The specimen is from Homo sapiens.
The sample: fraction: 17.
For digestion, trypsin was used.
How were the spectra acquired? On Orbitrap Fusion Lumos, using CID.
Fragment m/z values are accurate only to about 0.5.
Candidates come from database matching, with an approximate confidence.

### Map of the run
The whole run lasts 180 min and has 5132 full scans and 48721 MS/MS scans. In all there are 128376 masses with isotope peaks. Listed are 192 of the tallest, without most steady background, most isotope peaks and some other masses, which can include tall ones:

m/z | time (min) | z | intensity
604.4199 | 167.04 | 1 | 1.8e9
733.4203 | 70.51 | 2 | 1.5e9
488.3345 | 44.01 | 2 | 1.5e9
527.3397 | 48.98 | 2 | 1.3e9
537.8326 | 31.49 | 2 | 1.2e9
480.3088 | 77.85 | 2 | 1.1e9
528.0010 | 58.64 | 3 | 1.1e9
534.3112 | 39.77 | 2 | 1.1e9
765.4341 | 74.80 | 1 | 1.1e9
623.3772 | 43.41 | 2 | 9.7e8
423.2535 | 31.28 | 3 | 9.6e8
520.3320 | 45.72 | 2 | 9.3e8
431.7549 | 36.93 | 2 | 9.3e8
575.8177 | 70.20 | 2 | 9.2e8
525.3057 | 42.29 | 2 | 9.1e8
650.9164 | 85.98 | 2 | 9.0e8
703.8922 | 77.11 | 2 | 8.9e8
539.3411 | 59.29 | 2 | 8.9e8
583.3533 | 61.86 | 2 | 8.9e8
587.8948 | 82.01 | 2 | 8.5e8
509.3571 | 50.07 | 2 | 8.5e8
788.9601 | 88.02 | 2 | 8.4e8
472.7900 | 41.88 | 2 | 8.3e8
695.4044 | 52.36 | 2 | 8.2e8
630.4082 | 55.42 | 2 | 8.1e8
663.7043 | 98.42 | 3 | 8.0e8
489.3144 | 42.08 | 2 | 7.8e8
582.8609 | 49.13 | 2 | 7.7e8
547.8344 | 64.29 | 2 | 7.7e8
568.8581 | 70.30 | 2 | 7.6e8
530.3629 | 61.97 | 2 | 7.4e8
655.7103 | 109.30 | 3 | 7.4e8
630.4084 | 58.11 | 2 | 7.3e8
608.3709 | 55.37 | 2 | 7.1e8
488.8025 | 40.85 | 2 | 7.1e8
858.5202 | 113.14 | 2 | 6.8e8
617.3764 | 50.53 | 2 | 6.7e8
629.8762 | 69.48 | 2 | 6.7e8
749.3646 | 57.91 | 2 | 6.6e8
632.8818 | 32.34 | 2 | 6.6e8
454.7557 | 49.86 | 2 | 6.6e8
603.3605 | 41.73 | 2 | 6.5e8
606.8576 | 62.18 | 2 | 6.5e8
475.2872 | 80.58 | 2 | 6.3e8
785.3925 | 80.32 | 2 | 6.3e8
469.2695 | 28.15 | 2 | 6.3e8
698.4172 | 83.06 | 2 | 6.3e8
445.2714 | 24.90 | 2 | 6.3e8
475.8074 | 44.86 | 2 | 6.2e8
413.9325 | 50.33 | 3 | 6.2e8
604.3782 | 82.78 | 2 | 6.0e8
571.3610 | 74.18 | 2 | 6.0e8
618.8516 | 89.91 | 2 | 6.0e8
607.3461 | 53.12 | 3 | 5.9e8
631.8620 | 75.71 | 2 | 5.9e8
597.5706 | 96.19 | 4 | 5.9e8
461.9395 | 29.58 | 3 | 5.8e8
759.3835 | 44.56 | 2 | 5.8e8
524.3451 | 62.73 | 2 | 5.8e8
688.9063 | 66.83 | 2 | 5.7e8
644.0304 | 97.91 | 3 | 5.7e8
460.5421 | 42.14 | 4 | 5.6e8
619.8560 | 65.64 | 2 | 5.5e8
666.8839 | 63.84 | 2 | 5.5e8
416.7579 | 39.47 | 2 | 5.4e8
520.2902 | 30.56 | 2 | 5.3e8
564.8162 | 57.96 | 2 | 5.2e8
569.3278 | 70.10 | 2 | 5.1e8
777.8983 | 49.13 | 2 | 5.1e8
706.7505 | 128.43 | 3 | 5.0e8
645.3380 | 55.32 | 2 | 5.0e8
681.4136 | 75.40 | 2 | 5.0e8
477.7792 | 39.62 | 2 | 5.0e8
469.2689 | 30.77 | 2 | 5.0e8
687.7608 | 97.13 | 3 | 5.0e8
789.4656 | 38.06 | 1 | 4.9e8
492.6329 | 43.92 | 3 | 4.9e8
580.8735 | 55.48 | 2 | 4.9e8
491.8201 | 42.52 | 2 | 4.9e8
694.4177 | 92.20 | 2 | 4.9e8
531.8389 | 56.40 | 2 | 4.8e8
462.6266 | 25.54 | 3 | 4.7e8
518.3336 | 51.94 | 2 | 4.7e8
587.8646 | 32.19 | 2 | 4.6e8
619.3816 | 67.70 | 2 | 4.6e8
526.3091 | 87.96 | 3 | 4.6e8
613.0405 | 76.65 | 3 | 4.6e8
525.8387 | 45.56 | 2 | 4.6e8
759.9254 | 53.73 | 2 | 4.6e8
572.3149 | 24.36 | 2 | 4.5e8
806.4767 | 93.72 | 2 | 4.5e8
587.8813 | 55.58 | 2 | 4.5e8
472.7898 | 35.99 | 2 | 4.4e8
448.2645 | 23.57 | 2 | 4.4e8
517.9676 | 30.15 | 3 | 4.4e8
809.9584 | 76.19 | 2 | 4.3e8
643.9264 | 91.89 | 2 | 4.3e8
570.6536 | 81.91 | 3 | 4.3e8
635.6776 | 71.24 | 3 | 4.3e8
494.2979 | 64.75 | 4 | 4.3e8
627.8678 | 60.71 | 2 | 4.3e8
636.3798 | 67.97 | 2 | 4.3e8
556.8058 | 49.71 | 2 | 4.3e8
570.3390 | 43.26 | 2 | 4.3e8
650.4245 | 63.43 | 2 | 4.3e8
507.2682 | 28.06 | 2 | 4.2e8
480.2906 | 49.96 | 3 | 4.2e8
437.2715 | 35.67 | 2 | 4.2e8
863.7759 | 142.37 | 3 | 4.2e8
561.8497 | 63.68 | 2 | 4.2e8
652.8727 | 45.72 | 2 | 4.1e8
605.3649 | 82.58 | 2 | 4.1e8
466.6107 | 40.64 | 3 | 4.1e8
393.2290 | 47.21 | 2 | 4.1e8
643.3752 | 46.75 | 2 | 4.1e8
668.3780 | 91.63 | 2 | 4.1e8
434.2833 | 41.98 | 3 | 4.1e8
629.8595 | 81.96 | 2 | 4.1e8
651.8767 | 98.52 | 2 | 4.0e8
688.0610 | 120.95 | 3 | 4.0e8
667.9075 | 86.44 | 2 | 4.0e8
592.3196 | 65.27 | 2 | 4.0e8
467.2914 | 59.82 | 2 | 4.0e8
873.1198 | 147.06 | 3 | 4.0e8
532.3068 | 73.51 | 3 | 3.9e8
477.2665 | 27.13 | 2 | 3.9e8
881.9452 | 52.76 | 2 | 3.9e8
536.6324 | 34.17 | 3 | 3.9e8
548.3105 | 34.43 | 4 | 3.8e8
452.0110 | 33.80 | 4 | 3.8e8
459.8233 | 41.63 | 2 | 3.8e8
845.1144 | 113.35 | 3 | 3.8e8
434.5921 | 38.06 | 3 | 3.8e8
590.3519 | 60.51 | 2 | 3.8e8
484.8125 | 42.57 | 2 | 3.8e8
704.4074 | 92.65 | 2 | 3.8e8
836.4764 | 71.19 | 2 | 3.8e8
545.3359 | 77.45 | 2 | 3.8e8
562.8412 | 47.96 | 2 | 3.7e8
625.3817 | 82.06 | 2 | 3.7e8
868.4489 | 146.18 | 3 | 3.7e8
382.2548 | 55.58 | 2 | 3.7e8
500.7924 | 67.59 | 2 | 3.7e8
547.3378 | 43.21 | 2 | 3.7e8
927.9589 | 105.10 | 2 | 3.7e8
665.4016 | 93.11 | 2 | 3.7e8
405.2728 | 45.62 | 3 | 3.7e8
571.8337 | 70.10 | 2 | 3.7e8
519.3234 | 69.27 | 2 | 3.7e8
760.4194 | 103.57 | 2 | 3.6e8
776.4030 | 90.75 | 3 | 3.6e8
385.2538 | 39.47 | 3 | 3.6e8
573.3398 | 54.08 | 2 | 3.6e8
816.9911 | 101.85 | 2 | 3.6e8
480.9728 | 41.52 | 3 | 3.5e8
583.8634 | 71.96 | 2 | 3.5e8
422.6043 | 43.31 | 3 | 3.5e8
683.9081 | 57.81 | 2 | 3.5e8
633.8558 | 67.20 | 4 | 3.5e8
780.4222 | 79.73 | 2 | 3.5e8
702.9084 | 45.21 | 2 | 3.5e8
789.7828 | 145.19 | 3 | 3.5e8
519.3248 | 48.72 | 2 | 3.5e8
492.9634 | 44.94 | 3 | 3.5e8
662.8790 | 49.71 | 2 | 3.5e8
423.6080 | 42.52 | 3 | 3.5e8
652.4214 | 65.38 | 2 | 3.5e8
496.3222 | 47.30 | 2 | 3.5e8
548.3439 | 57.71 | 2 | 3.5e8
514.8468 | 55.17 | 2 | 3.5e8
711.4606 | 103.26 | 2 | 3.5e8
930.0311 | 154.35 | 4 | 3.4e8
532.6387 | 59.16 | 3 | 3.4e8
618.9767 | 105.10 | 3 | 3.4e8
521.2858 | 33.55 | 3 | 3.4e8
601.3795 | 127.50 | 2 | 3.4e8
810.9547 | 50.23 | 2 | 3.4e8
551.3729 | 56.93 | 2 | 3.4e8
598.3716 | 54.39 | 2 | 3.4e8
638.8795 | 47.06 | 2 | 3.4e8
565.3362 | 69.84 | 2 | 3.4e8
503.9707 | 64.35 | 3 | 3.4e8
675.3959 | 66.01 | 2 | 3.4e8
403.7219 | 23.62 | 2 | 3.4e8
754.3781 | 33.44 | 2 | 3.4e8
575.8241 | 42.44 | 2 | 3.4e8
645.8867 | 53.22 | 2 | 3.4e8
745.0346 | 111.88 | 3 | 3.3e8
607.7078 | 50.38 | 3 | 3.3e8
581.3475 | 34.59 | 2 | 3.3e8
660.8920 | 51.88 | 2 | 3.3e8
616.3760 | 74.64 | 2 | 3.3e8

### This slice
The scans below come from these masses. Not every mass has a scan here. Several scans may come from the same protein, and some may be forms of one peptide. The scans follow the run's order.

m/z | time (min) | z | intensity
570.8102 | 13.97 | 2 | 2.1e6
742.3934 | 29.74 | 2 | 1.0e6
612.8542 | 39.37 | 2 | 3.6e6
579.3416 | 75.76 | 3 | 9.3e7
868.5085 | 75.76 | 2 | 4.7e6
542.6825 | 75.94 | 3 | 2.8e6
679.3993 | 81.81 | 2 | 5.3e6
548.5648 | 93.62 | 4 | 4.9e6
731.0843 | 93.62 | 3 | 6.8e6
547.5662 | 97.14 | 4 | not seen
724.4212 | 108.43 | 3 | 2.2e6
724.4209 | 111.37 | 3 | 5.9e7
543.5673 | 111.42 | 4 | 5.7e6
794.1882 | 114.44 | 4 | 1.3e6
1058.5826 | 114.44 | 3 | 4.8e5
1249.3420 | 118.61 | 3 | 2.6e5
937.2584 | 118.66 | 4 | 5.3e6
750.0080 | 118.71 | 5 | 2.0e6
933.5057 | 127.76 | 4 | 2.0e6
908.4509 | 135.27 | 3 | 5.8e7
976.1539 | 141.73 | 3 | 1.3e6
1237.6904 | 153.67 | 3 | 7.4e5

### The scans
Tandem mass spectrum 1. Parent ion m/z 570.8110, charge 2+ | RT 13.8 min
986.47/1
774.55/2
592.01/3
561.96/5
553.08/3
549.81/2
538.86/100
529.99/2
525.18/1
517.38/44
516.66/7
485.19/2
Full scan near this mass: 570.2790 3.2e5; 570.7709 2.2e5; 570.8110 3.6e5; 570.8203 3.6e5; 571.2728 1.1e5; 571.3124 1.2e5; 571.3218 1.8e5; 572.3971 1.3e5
Peptide: no confident match

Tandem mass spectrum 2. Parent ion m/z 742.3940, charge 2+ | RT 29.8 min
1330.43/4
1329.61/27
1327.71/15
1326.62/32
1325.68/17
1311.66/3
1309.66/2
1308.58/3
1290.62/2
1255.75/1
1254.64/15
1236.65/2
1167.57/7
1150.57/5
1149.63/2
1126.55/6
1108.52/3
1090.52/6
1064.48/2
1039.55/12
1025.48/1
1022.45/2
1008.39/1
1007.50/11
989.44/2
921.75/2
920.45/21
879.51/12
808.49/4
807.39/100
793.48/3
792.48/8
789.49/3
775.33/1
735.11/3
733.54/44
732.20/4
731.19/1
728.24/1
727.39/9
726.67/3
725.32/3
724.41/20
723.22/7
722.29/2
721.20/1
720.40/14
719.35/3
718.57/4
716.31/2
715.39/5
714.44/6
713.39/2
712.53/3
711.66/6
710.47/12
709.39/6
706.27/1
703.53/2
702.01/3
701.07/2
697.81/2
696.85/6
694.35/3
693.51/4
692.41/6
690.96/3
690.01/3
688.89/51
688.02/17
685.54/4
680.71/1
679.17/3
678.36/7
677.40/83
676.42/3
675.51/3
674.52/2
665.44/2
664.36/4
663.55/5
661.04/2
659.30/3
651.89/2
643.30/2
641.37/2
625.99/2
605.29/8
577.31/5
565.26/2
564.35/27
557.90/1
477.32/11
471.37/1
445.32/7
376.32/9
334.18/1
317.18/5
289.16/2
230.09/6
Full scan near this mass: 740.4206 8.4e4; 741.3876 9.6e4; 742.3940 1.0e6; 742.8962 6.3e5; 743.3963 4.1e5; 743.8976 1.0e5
Peptide: (tmt)-SQC(cam)SDISTK(tmt) [confident]
From: RNA-binding protein RO60 (RO60, P10155)
Annotation:
376.32	y1 +K(tmt)
477.32	y2 +T
564.35	y3 +S
677.40	y4 +I
792.48	y5 +D
879.51	y6 +S
1039.55	y7 +C(cam)
1167.57	y8 +Q
317.18	b1 +(tmt)-S
445.32	b2 +Q
605.29	b3 +C(cam)
692.41	b4 +S
807.39	b5 +D
920.45	b6 +I
1007.50	b7 +S
1108.52	b8 +T
1022.45	y7-NH3
1149.63	y8-H2O
1150.57	y8-NH3
989.44	b7-H2O
1090.52	b8-H2O
577.31	a3
733.54	precursor-H2O++
565.26	y3 isotope
678.36	y4 isotope
693.51	b4 isotope
793.48	y5 isotope
808.49	b5 isotope
1008.39	b7 isotope

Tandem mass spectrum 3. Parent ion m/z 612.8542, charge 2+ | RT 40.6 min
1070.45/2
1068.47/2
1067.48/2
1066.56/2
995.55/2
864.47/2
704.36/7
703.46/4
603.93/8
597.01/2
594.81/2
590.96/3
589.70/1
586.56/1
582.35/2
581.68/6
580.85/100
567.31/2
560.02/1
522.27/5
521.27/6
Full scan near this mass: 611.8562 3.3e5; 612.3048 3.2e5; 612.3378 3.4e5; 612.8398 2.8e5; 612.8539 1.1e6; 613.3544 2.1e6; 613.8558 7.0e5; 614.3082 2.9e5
Peptide: no reliable match

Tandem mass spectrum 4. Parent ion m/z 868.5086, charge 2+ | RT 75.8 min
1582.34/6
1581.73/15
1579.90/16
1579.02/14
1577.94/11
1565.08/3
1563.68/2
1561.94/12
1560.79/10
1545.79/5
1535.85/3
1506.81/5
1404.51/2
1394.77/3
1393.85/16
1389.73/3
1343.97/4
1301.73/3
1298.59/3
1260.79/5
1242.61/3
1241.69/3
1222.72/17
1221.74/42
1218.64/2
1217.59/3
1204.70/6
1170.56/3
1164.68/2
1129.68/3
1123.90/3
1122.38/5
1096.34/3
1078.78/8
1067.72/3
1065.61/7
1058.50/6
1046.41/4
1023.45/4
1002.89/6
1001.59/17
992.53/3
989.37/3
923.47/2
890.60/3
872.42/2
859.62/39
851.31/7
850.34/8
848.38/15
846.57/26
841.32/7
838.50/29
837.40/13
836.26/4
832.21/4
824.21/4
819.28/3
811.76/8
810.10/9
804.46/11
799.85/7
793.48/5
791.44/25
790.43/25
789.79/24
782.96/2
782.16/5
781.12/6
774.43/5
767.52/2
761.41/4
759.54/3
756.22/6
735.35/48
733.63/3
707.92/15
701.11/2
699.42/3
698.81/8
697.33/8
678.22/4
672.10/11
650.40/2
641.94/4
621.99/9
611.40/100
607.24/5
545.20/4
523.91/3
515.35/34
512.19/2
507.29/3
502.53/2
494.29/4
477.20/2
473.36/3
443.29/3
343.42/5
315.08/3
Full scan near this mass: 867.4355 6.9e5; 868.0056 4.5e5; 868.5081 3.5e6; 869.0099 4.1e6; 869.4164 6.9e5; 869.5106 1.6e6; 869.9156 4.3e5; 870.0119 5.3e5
Peptide: (tmt)-IGDK(tmt)EGALTAFR [confident]
From: 26S proteasome non-ATPase regulatory subunit 6 (PSMD6, Q15008)
Annotation:
494.29	y4
735.35	y7 +GAL
1221.74	y9 +K(tmt)E
611.40	y9++
1393.85	y11 +GD
343.42	b1 +(tmt)-I
515.35	b3 +GD
1001.59	b5 +K(tmt)E
1129.68	b7 +GA
621.99	b8++ +L
707.92	b10++ +TA
1561.94	b11 +F
846.57	y8-H2O
1204.70	y9-NH3
859.62	precursor-H2O++
1222.72	y9 isotope
1394.77	y11 isotope

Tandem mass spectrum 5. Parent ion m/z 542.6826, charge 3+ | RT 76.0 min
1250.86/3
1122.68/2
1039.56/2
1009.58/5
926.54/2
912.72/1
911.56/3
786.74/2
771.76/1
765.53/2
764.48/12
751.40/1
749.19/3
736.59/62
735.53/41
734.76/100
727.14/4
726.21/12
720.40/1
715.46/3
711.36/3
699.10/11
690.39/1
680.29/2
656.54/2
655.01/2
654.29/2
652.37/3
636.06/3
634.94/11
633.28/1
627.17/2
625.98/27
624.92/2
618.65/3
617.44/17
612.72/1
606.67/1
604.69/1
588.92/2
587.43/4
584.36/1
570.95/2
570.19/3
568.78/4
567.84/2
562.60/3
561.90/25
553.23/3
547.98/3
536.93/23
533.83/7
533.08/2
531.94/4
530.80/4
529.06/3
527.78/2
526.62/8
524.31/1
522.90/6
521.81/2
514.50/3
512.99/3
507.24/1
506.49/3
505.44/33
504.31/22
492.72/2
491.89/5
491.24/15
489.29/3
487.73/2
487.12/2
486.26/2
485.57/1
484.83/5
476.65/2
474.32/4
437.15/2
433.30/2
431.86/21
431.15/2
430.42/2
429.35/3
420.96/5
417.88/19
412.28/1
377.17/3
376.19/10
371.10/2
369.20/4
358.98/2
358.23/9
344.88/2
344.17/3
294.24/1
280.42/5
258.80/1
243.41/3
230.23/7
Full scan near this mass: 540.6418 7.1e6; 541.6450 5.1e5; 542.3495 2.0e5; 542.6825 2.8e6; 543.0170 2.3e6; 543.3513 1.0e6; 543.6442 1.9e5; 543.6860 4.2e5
Peptide: (tmt)-K(tmt)QFFLQK(tmt) [confident]
From: Splicing factor, suppressor of white-apricot homolog (SFSWAP, Q12872)
Annotation:
376.19	y1 +K(tmt)
504.31	y2 +Q
617.44	y3 +L
764.48	y4 +F
911.56	y5 +F
1039.56	y6 +Q
587.43	b1 +(tmt)-K(tmt)
715.46	b2 +Q
431.86	b3++ +F
1009.58	b4 +F
505.44	b4++
1122.68	b5 +L
561.90	b5++
1250.86	b6 +Q
625.98	b6++
486.26	y2-H2O
358.23	y1-H2O or b2++
536.93	precursor-H2O+++
377.17	y1 isotope
765.53	y4 isotope
912.72	y5 isotope

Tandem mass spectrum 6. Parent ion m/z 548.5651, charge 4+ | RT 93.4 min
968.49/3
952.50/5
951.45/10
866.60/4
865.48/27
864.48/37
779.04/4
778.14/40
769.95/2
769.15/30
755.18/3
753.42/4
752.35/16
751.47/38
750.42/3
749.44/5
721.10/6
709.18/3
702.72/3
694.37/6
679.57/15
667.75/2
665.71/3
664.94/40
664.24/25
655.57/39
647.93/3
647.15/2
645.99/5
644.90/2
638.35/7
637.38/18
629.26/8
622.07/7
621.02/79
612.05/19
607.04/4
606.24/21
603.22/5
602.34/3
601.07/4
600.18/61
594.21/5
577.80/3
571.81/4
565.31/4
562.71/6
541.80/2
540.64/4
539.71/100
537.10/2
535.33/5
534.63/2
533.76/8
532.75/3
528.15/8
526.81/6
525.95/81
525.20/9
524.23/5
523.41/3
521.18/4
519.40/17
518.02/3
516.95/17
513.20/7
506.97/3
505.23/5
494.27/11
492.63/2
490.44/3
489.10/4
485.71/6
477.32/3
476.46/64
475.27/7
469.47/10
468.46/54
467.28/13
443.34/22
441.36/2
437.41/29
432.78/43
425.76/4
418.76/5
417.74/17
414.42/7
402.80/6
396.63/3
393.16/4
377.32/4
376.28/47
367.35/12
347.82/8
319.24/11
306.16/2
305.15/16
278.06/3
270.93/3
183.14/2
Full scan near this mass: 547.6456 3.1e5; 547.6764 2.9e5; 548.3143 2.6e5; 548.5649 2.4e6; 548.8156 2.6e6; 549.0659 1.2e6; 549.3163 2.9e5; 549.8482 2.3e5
Peptide: (tmt)-M(ox)FIGGLSW(kyn)DTTK(tmt)K(tmt) [fairly confident]
From: Heterogeneous nuclear ribonucleoprotein D0 (HNRNPD, Q14103)
Annotation:
376.28	y1 +K(tmt)
367.35	y2++ +K(tmt)
417.74	y3++ +T
468.46	y4++ +T
525.95	y5++ +D
621.02	y6++ +W(kyn)
664.24	y7++ +S
443.34	y7+++
778.14	y10++ +GGL
524.23	b2 +(tmt)-M(ox)F
637.38	b3 +I
319.24	b3++
694.37	b4 +G
347.82	b4++
751.47	b5 +G
864.48	b6 +L
432.78	b6++
951.45	b7 +S
476.46	b7++
679.57	b10++ +W(kyn)DT
612.05	y6-H2O++
769.15	y10-H2O++
467.28	b7-H2O++
638.35	b3 isotope
752.35	b5 isotope
952.50	b7 isotope

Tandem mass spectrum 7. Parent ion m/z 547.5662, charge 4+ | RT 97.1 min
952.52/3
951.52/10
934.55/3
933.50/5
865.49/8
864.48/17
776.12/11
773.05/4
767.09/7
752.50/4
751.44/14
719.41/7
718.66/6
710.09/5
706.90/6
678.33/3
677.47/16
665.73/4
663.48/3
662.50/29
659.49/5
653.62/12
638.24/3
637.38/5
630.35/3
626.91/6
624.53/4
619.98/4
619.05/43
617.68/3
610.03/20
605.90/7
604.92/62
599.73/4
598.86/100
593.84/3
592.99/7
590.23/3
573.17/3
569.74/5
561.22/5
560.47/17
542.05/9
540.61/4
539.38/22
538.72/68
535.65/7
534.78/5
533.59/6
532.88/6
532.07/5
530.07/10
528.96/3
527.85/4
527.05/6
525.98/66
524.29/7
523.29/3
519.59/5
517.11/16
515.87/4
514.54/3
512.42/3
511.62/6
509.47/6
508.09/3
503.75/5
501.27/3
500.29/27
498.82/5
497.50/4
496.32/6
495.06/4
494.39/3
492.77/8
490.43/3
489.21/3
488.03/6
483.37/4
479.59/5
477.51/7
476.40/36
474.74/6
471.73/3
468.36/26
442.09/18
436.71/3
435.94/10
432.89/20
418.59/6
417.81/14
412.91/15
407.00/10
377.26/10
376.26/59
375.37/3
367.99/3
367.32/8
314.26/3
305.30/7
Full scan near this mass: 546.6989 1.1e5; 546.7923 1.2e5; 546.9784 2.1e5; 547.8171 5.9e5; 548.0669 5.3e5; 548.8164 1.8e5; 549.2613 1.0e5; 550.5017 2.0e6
Compared with scan 6, the neutral mass is about 4.00 Da lighter. Recurring here: scan 6's b6, b6++, b7, b7++, y1, y3++, y4++ and y5++. Shifted by that mass, divided by the ion's charge: that scan's b10++ to 677.47, y6++ to 619.05, y7++ to 662.50, y7+++ to 442.09, y10++ to 776.12.
Peptide: (tmt)-M(ox)FIGGLSWDTTK(tmt)K(tmt) [confident]
From: Heterogeneous nuclear ribonucleoprotein D0 (HNRNPD, Q14103)
Annotation:
376.26	y1 +K(tmt)
417.81	y3++ +TK(tmt)
468.36	y4++ +T
525.98	y5++ +D
619.05	y6++ +W
662.50	y7++ +S
442.09	y7+++
776.12	y10++ +GGL
524.29	b2 +(tmt)-M(ox)F
637.38	b3 +I
751.44	b5 +GG
864.48	b6 +L
432.89	b6++
951.52	b7 +S
476.40	b7++
677.47	b10++ +WDT
610.03	y6-H2O++
653.62	y7-H2O++
560.47	b8-H2O++
752.50	b5 isotope
865.49	b6 isotope
952.52	b7 isotope

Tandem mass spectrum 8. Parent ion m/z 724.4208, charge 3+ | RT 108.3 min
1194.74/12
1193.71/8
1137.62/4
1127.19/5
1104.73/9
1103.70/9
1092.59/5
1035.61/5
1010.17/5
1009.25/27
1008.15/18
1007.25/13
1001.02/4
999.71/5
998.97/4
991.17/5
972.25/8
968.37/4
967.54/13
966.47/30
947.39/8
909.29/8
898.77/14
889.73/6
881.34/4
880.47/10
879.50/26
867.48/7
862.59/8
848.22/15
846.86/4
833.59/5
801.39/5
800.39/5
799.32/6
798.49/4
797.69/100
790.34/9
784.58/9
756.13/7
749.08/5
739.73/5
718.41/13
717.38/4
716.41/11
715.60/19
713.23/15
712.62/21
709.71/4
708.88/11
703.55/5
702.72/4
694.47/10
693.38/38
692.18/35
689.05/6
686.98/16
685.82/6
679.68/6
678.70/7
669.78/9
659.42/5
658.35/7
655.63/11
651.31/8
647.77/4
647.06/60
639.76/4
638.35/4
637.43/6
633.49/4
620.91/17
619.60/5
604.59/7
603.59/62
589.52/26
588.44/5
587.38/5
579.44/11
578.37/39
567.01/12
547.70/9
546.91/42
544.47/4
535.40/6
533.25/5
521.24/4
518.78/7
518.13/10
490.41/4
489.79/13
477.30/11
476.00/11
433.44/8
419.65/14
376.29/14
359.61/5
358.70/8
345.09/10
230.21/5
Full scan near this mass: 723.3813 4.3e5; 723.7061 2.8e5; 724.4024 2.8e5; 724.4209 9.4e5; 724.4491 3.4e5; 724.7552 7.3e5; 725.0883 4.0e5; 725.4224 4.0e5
Peptide: (tmt)-K(tmt)MFIGGLSWDTTK(tmt) [confident]
From: Heterogeneous nuclear ribonucleoprotein D0 (HNRNPD, Q14103)
Annotation:
376.29	y1 +K(tmt)
477.30	y2 +T
578.37	y3 +T
693.38	y4 +D
879.50	y5 +W
966.47	y6 +S
1193.71	y9 +GGL
587.38	b1 +(tmt)-K(tmt)
718.41	b2 +M
489.79	b4++ +FI
1035.61	b5 +G
1092.59	b6 +G
546.91	b6++
603.59	b7++ +L
647.06	b8++ +S
797.69	b10++ +WD
848.22	b11++ +T
898.77	b12++ +T
579.44	y3 isotope
694.47	y4 isotope
880.47	y5 isotope
967.54	y6 isotope

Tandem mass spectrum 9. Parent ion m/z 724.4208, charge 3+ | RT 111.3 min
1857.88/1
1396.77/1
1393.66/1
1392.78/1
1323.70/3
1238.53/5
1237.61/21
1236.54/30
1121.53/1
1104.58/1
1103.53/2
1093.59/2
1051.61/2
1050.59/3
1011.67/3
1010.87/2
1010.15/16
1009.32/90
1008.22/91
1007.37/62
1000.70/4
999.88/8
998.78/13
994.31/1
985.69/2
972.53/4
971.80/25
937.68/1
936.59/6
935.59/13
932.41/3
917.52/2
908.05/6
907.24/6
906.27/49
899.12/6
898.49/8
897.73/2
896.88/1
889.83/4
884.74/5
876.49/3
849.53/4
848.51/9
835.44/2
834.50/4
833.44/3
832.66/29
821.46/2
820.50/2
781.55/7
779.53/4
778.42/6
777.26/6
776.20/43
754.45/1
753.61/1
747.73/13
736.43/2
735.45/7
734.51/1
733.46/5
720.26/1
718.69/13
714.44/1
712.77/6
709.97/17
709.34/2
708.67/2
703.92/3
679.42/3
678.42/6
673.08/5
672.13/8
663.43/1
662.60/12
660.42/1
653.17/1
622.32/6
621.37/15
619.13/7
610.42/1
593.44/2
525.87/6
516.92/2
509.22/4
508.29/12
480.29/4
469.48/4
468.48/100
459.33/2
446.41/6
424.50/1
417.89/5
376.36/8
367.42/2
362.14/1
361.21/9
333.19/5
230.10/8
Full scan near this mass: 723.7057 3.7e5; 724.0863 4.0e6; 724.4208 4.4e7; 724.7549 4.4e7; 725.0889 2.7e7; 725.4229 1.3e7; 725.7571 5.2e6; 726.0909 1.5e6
Against scan 7, the neutral mass is about 16.00 Da lighter. Shared peaks include scan 7's y1, y3++, y5++, y7++ and y10++. Moved by the same mass, divided by the ion's charge: that scan's b2 to 508.29, b3 to 621.37, b5 to 735.45, b6 to 848.51, b7++ to 468.48.
Peptide: (tmt)-MFIGGLSWDTTK(tmt)K(tmt) [confident]
From: Heterogeneous nuclear ribonucleoprotein D0 (HNRNPD, Q14103)
Annotation:
376.36	y1 +K(tmt)
733.46	y2 +K(tmt)
834.50	y3 +T
417.89	y3++
935.59	y4 +T
1050.59	y5 +D
525.87	y5++
1323.70	y7 +SW
662.60	y7++
747.73	y9++ +GL
776.20	y10++ +G
832.66	y11++ +I
906.27	y12++ +F
361.21	b1 +(tmt)-M
508.29	b2 +F
621.37	b3 +I
678.42	b4 +G
735.45	b5 +G
848.51	b6 +L
468.48	b7++ +S
1236.54	b9 +WD
898.49	b12++ +TTK(tmt)
709.97	y8-H2O++
333.19	a1
480.29	a2
593.44	a3
362.14	b1 isotope
509.22	b2 isotope
622.32	b3 isotope
679.42	b4 isotope
734.51	y2 isotope
736.43	b5 isotope
835.44	y3 isotope
849.53	b6 isotope
936.59	y4 isotope
1051.61	y5 isotope
1237.61	b9 isotope

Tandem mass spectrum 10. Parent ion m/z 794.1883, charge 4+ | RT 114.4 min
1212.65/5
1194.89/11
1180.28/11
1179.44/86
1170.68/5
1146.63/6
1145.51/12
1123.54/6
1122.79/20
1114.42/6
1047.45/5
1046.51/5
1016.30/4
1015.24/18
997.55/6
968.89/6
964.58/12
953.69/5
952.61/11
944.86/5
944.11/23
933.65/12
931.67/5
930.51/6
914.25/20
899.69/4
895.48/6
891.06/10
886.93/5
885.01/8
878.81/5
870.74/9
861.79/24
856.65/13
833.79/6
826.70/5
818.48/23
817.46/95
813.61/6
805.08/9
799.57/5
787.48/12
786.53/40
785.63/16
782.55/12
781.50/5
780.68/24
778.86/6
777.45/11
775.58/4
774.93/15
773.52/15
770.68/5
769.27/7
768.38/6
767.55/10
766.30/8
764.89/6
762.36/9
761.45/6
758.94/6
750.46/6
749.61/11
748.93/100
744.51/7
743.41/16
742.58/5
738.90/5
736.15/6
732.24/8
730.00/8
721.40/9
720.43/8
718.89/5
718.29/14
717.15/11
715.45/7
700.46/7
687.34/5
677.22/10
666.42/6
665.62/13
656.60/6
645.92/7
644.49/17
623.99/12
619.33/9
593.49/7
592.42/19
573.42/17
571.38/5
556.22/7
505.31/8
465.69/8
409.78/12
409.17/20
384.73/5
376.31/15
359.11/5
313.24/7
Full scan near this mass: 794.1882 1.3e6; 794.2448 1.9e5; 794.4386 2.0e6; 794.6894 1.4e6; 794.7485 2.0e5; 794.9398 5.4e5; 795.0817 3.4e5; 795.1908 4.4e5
Peptide: (tmt)-GIEGTVPYVTTDYNFK(tmt)LPGASEK(tmt) [confident]
From: Polynucleotide 5'-hydroxyl-kinase NOL9 (NOL9, Q5SY16)
Annotation:
376.31	y1 +K(tmt)
505.31	y2 +E
592.42	y3 +S
720.43	y5 +GA
817.46	y6 +P
930.51	y7 +L
644.49	y8++ +K(tmt)
856.65	y11++ +YNF
914.25	y12++ +D
964.58	y13++ +T
1015.24	y14++ +T
677.22	y14+++
1194.89	y17++ +PYV
687.34	b5
786.53	b6 +V
1046.51	b8 +PY
1145.51	b9 +V
870.74	b14++
944.11	b15++ +F
1122.79	b16++ +K(tmt)
1179.44	b17++ +L
665.62	b11-H2O++
593.49	y3 isotope
787.48	b6 isotope
818.48	y6 isotope
1146.63	b9 isotope

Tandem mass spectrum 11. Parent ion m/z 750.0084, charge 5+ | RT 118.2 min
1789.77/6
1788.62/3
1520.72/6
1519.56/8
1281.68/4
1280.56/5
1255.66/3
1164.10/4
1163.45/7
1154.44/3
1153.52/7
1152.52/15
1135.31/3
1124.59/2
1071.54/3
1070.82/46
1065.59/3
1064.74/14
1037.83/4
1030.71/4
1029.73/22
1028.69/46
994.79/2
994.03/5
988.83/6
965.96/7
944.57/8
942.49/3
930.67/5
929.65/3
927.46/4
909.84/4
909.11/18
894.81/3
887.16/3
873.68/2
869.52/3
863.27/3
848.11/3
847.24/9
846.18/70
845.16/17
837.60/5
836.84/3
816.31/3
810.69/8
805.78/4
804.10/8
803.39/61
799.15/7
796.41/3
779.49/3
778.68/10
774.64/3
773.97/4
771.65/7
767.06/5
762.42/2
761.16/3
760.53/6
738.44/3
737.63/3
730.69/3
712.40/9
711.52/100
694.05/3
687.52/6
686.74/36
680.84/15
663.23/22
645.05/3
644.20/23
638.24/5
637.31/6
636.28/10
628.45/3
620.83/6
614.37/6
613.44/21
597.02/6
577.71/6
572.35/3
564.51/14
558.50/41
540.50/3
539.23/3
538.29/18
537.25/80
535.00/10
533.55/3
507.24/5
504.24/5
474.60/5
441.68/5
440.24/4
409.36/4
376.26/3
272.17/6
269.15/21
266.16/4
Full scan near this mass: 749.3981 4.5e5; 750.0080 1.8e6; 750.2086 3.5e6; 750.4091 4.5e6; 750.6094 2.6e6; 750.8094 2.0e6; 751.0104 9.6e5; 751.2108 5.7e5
Peptide: (tmt)-K(tmt)PAAGLSAAPVPTAPAAGAPLM(ox)DFGNDFVPPAPR [confident]
From: Reticulon-4 (RTN4, Q9NQC3)
Annotation:
272.17	y2 +PR
440.24	y4 +PA
537.25	y5 +P
269.15	y5++
636.28	y6 +V
845.16	y15++
909.11	y17++ +GA
944.57	y18++ +A
1028.69	y20++ +PA
613.44	b9++
711.52	b11++ +PV
846.18	b14++ +PTA
538.29	y5 isotope

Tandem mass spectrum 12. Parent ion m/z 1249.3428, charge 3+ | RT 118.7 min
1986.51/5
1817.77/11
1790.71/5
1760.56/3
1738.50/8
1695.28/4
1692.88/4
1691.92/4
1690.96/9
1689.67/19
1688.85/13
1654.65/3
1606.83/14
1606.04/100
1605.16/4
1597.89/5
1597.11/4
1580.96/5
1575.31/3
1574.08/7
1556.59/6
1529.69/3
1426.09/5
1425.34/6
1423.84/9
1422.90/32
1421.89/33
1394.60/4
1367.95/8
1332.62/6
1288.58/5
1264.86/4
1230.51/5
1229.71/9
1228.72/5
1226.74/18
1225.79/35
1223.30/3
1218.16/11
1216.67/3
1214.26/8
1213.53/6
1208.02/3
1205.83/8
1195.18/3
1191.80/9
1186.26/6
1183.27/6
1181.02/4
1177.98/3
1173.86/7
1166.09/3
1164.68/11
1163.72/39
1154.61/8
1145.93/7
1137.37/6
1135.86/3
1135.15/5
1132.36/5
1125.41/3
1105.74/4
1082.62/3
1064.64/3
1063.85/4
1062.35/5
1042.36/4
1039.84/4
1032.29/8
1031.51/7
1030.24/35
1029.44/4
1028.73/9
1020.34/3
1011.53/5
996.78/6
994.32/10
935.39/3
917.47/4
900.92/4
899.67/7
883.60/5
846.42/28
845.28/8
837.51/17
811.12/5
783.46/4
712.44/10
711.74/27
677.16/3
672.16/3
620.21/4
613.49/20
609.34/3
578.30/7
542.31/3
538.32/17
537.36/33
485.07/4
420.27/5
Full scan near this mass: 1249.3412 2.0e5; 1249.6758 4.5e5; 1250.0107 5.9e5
Same neutral mass as scan 11, at another charge and at about the same time. Shared peaks include that scan's b9++, b11++, b14++, y5 and y20++.
Peptide: (tmt)-K(tmt)PAAGLSAAPVPTAPAAGAPLM(ox)DFGNDFVPPAPR [fairly confident]
From: Reticulon-4 (RTN4, Q9NQC3)
Annotation:
537.36	y5
783.46	y7 +FV
1216.67	y11
1688.85	y15
1028.73	y20++
883.60	b5
996.78	b6 +L
1225.79	b9 +SAA
613.49	b9++
1421.89	b11 +PV
711.74	b11++
1690.96	b14 +PTA
846.42	b14++
994.32	b18++
1367.95	b25++
1226.74	b9 isotope
1422.90	b11 isotope
1691.92	b14 isotope

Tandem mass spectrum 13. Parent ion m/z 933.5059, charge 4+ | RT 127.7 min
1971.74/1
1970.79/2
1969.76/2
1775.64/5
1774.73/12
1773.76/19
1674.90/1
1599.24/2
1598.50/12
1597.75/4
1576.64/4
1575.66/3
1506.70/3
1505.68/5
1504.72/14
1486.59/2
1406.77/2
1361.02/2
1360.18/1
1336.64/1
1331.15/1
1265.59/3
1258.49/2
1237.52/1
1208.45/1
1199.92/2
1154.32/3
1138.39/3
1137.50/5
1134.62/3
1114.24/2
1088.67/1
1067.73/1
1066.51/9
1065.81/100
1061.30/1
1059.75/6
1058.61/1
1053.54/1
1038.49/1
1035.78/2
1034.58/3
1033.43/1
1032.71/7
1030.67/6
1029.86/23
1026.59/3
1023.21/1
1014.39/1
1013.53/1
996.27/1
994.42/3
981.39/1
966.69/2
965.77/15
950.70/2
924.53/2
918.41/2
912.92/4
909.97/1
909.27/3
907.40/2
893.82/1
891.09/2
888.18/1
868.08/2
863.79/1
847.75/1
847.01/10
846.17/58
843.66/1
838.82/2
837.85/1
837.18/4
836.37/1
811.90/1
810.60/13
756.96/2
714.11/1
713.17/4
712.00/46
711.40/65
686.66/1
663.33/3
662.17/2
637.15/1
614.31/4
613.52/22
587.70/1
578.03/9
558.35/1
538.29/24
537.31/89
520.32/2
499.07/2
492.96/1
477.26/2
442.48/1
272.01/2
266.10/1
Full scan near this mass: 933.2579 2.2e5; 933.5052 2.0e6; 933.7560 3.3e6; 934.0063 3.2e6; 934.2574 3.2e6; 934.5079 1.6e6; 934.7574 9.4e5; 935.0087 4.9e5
Relative to scan 11, this peptide measures about 15.01 Da lighter. Shared peaks include scan 11's b9++, b11++, b14++ and y5.
Peptide: (tmt)-K(tmt)PAAGLSAAPVPTAPAAGAPLMDFGN(deam)DFVPPAPR [leaning]
From: Reticulon-4 (RTN4, Q9NQC3), if the peptide is right
Annotation:
537.31	y5
1576.64	y14
499.07	b6++
578.03	b8++ +SA
613.52	b9++ +A
711.40	b11++ +PV
810.60	b13++ +PT
846.17	b14++ +A
965.77	b17++ +PAA
994.42	b18++ +G
1029.86	b19++ +A
1134.62	b21++ +PL
1597.75	b29++
520.32	y5-NH3
1066.51	b7-NH3
1065.81	b7-H2O or b29+++
538.29	y5 isotope

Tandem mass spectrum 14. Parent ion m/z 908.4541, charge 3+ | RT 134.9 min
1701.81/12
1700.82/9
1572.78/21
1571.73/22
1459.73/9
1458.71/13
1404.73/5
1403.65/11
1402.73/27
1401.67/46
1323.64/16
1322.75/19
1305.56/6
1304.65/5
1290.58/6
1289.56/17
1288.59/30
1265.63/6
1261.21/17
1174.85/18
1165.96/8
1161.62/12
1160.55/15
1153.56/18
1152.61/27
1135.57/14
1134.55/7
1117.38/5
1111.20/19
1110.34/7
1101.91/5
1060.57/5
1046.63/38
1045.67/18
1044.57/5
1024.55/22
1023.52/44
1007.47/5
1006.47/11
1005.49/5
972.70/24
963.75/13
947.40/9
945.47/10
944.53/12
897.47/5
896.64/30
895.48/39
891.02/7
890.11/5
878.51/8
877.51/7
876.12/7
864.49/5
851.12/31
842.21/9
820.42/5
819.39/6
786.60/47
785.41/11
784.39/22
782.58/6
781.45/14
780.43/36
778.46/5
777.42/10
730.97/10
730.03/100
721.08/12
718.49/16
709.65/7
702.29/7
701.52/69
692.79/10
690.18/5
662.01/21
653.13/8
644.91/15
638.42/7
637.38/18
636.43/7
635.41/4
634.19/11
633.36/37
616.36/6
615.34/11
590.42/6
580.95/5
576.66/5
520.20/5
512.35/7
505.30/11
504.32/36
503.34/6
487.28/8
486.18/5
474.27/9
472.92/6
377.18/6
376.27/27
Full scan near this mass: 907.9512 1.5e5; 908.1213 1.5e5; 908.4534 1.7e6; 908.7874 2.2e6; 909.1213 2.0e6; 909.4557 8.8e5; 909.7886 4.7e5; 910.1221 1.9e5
Peptide: (tmt)-LMYFC(cam)TDQLGLEQDFEQK(tmt) [confident]
From: Rho GTPase-activating protein 35 (ARHGAP35, Q9NRY4)
Annotation:
376.27	y1 +K(tmt)
504.32	y2 +Q
633.36	y3 +E
780.43	y4 +F
895.48	y5 +D
1023.52	y6 +Q
512.35	y6++
1152.61	y7 +E
1265.63	y8 +L
1322.75	y9 +G
662.01	y9++
718.49	y10++ +L
474.27	b2 +(tmt)-LM
637.38	b3 +Y
784.39	b4 +F
944.53	b5 +C(cam)
1160.55	b7 +TD
1288.59	b8 +Q
644.91	b8++
1401.67	b9 +L
701.52	b9++
1458.71	b10 +G
730.03	b10++
1571.73	b11 +L
786.60	b11++
1700.82	b12 +E
851.12	b12++
972.70	b14++ +QD
1174.85	b17++ +FEQ
487.28	y2-NH3
615.34	y3-H2O
877.51	y5-H2O
878.51	y5-NH3
1005.49	y6-H2O
1006.47	y6-NH3
1134.55	y7-H2O
1135.57	y7-NH3
1304.65	y9-H2O
721.08	b10-H2O++
777.42	b11-H2O++
377.18	y1 isotope
505.30	y2 isotope
634.19	y3 isotope
638.42	b3 isotope
781.45	y4 isotope
785.41	b4 isotope
1007.47	y6-NH3 isotope
1024.55	y6 isotope
1153.56	y7 isotope
1161.62	b7 isotope
1289.56	b8 isotope
1323.64	y9 isotope
1402.73	b9 isotope
1459.73	b10 isotope
1572.78	b11 isotope

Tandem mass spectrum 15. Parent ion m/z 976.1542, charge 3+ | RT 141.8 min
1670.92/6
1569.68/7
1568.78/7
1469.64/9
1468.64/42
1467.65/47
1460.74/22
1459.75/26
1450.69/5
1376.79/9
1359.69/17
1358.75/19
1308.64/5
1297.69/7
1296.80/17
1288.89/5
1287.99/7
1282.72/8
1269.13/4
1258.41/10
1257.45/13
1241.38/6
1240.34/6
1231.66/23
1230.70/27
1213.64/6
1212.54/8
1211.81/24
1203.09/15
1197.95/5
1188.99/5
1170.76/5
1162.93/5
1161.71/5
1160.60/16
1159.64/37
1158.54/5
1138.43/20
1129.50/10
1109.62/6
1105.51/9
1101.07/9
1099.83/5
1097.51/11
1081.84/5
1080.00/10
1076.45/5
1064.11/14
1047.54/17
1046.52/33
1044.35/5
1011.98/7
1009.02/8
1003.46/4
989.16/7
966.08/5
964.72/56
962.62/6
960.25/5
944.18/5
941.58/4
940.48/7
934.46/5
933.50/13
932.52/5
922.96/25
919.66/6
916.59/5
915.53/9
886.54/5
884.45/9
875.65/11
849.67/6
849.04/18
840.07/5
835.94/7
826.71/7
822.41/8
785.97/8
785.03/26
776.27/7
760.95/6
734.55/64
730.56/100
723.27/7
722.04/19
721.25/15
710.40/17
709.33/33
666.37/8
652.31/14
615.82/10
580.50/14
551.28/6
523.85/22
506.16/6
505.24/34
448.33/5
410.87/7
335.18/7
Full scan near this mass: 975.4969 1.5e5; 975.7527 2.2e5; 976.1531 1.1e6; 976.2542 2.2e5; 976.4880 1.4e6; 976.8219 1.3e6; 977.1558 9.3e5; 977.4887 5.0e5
Peptide: (tmt)-GYTN(deam)GPILLAQTPIC(cam)DC(cam)LGFGIC(cam)R [fairly confident]
From: Polynucleotide 5'-hydroxyl-kinase NOL9 (NOL9, Q5SY16)
Annotation:
335.18	y2 +C(cam)R
448.33	y3 +I
505.24	y4 +G
652.31	y5 +F
709.33	y6 +G
822.41	y7 +L
1097.51	y9 +DC(cam)
1257.45	y10 +C(cam)
1467.65	y12 +PI
734.55	y12++
1568.78	y13 +T
785.03	y13++
849.04	y14++ +Q
884.45	y15++ +A
551.28	b3 +(tmt)-GYT
666.37	b4 +N(deam)
933.50	b7 +GPI
1046.52	b8 +L
1159.64	b9 +L
580.50	b9++
1230.70	b10 +A
615.82	b10++
1358.75	b11 +Q
1459.75	b12 +T
730.56	b12++
1109.62	b18++
1138.43	b19++ +G
1211.81	b20++ +F
1296.80	b22++ +GI
1376.79	b23++ +C(cam)
915.53	b15++ or b7-H2O
506.16	y4 isotope
710.40	y6 isotope
934.46	b7 isotope
1047.54	b8 isotope
1160.60	b9 isotope
1231.66	b10 isotope
1258.41	y10 isotope
1359.69	b11 isotope
1460.74	b12 isotope
1468.64	y12 isotope
1569.68	y13 isotope

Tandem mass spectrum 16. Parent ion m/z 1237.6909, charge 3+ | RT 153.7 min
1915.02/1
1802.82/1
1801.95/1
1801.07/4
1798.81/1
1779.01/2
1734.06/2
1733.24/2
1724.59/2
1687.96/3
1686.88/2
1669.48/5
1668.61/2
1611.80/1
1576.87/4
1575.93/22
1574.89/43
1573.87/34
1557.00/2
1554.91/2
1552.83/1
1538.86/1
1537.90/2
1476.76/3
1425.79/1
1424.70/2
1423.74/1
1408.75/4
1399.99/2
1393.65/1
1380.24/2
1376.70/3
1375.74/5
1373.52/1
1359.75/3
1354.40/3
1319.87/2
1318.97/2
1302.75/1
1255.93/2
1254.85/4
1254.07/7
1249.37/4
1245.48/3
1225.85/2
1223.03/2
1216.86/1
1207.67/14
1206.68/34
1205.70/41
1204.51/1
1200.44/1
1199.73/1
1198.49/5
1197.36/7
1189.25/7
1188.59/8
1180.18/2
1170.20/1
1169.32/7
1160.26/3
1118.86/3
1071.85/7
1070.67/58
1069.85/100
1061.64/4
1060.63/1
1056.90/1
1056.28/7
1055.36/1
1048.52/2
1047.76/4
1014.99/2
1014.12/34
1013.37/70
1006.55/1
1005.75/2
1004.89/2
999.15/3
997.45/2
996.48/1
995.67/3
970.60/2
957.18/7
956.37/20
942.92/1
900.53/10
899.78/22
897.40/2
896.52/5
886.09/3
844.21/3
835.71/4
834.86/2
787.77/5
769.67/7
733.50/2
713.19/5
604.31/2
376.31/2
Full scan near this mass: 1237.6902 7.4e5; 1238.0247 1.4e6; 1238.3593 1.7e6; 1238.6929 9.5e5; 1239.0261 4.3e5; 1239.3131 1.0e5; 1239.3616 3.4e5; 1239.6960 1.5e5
Peptide: (tmt)-DEAVLNMIEDLVDLLLVIHDVSDEGK(tmt)K(tmt) as its M+1 isotope [doubtful]
From: Synaptonemal complex protein 2 (SYCP2, Q9BX26), if the peptide is right
Annotation:
899.78	y12++
956.37	y13++ +L
1069.85	y15++ +DL
1359.75	b10
1686.88	b13 +LVD
844.21	b13++
1574.89	y24-NH3++ or y24-H2O++

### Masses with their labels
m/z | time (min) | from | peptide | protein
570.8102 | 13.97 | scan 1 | unknown | -
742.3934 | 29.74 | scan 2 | (tmt)-SQC(cam)SDISTK(tmt) | RO60
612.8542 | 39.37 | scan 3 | unknown | -
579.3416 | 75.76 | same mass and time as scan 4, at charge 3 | (tmt)-IGDK(tmt)EGALTAFR | PSMD6
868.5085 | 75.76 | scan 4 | (tmt)-IGDK(tmt)EGALTAFR | PSMD6
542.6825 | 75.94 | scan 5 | (tmt)-K(tmt)QFFLQK(tmt) | SFSWAP
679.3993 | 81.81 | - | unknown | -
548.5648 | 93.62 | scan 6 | (tmt)-M(ox)FIGGLSW(kyn)DTTK(tmt)K(tmt) | HNRNPD
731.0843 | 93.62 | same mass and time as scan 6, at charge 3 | (tmt)-M(ox)FIGGLSW(kyn)DTTK(tmt)K(tmt) | HNRNPD
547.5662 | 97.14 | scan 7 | (tmt)-M(ox)FIGGLSWDTTK(tmt)K(tmt) | HNRNPD
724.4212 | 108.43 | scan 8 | (tmt)-K(tmt)MFIGGLSWDTTK(tmt) | HNRNPD
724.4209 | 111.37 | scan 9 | (tmt)-MFIGGLSWDTTK(tmt)K(tmt) | HNRNPD
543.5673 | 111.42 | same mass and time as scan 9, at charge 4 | (tmt)-MFIGGLSWDTTK(tmt)K(tmt) | HNRNPD
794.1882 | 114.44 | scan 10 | (tmt)-GIEGTVPYVTTDYNFK(tmt)LPGASEK(tmt) | NOL9
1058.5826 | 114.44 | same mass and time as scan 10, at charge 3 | (tmt)-GIEGTVPYVTTDYNFK(tmt)LPGASEK(tmt) | NOL9
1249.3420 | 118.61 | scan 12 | (tmt)-K(tmt)PAAGLSAAPVPTAPAAGAPLM(ox)DFGNDFVPPAPR | RTN4
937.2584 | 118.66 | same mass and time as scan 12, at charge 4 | (tmt)-K(tmt)PAAGLSAAPVPTAPAAGAPLM(ox)DFGNDFVPPAPR | RTN4
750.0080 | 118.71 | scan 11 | (tmt)-K(tmt)PAAGLSAAPVPTAPAAGAPLM(ox)DFGNDFVPPAPR | RTN4
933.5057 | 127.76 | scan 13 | (tmt)-K(tmt)PAAGLSAAPVPTAPAAGAPLMDFGN(deam)DFVPPAPR (uncertain) | RTN4, if the peptide is right
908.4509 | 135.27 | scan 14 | (tmt)-LMYFC(cam)TDQLGLEQDFEQK(tmt) | ARHGAP35
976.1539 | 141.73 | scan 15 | (tmt)-GYTN(deam)GPILLAQTPIC(cam)DC(cam)LGFGIC(cam)R | NOL9
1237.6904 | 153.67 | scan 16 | (tmt)-DEAVLNMIEDLVDLLLVIHDVSDEGK(tmt)K(tmt) as its M+1 isotope (only a guess) | SYCP2, if the peptide is right

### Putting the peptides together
- Scans 6, 7, 8 and 9: 2 peptides of Heterogeneous nuclear ribonucleoprotein D0 (HNRNPD, Q14103). These scans cover residues 98-111 of its 355 residues.
- Scans 10 and 15: 2 peptides of Polynucleotide 5'-hydroxyl-kinase NOL9 (NOL9, Q5SY16). These scans cover residues 589-612 and 655-677 of its 702 residues.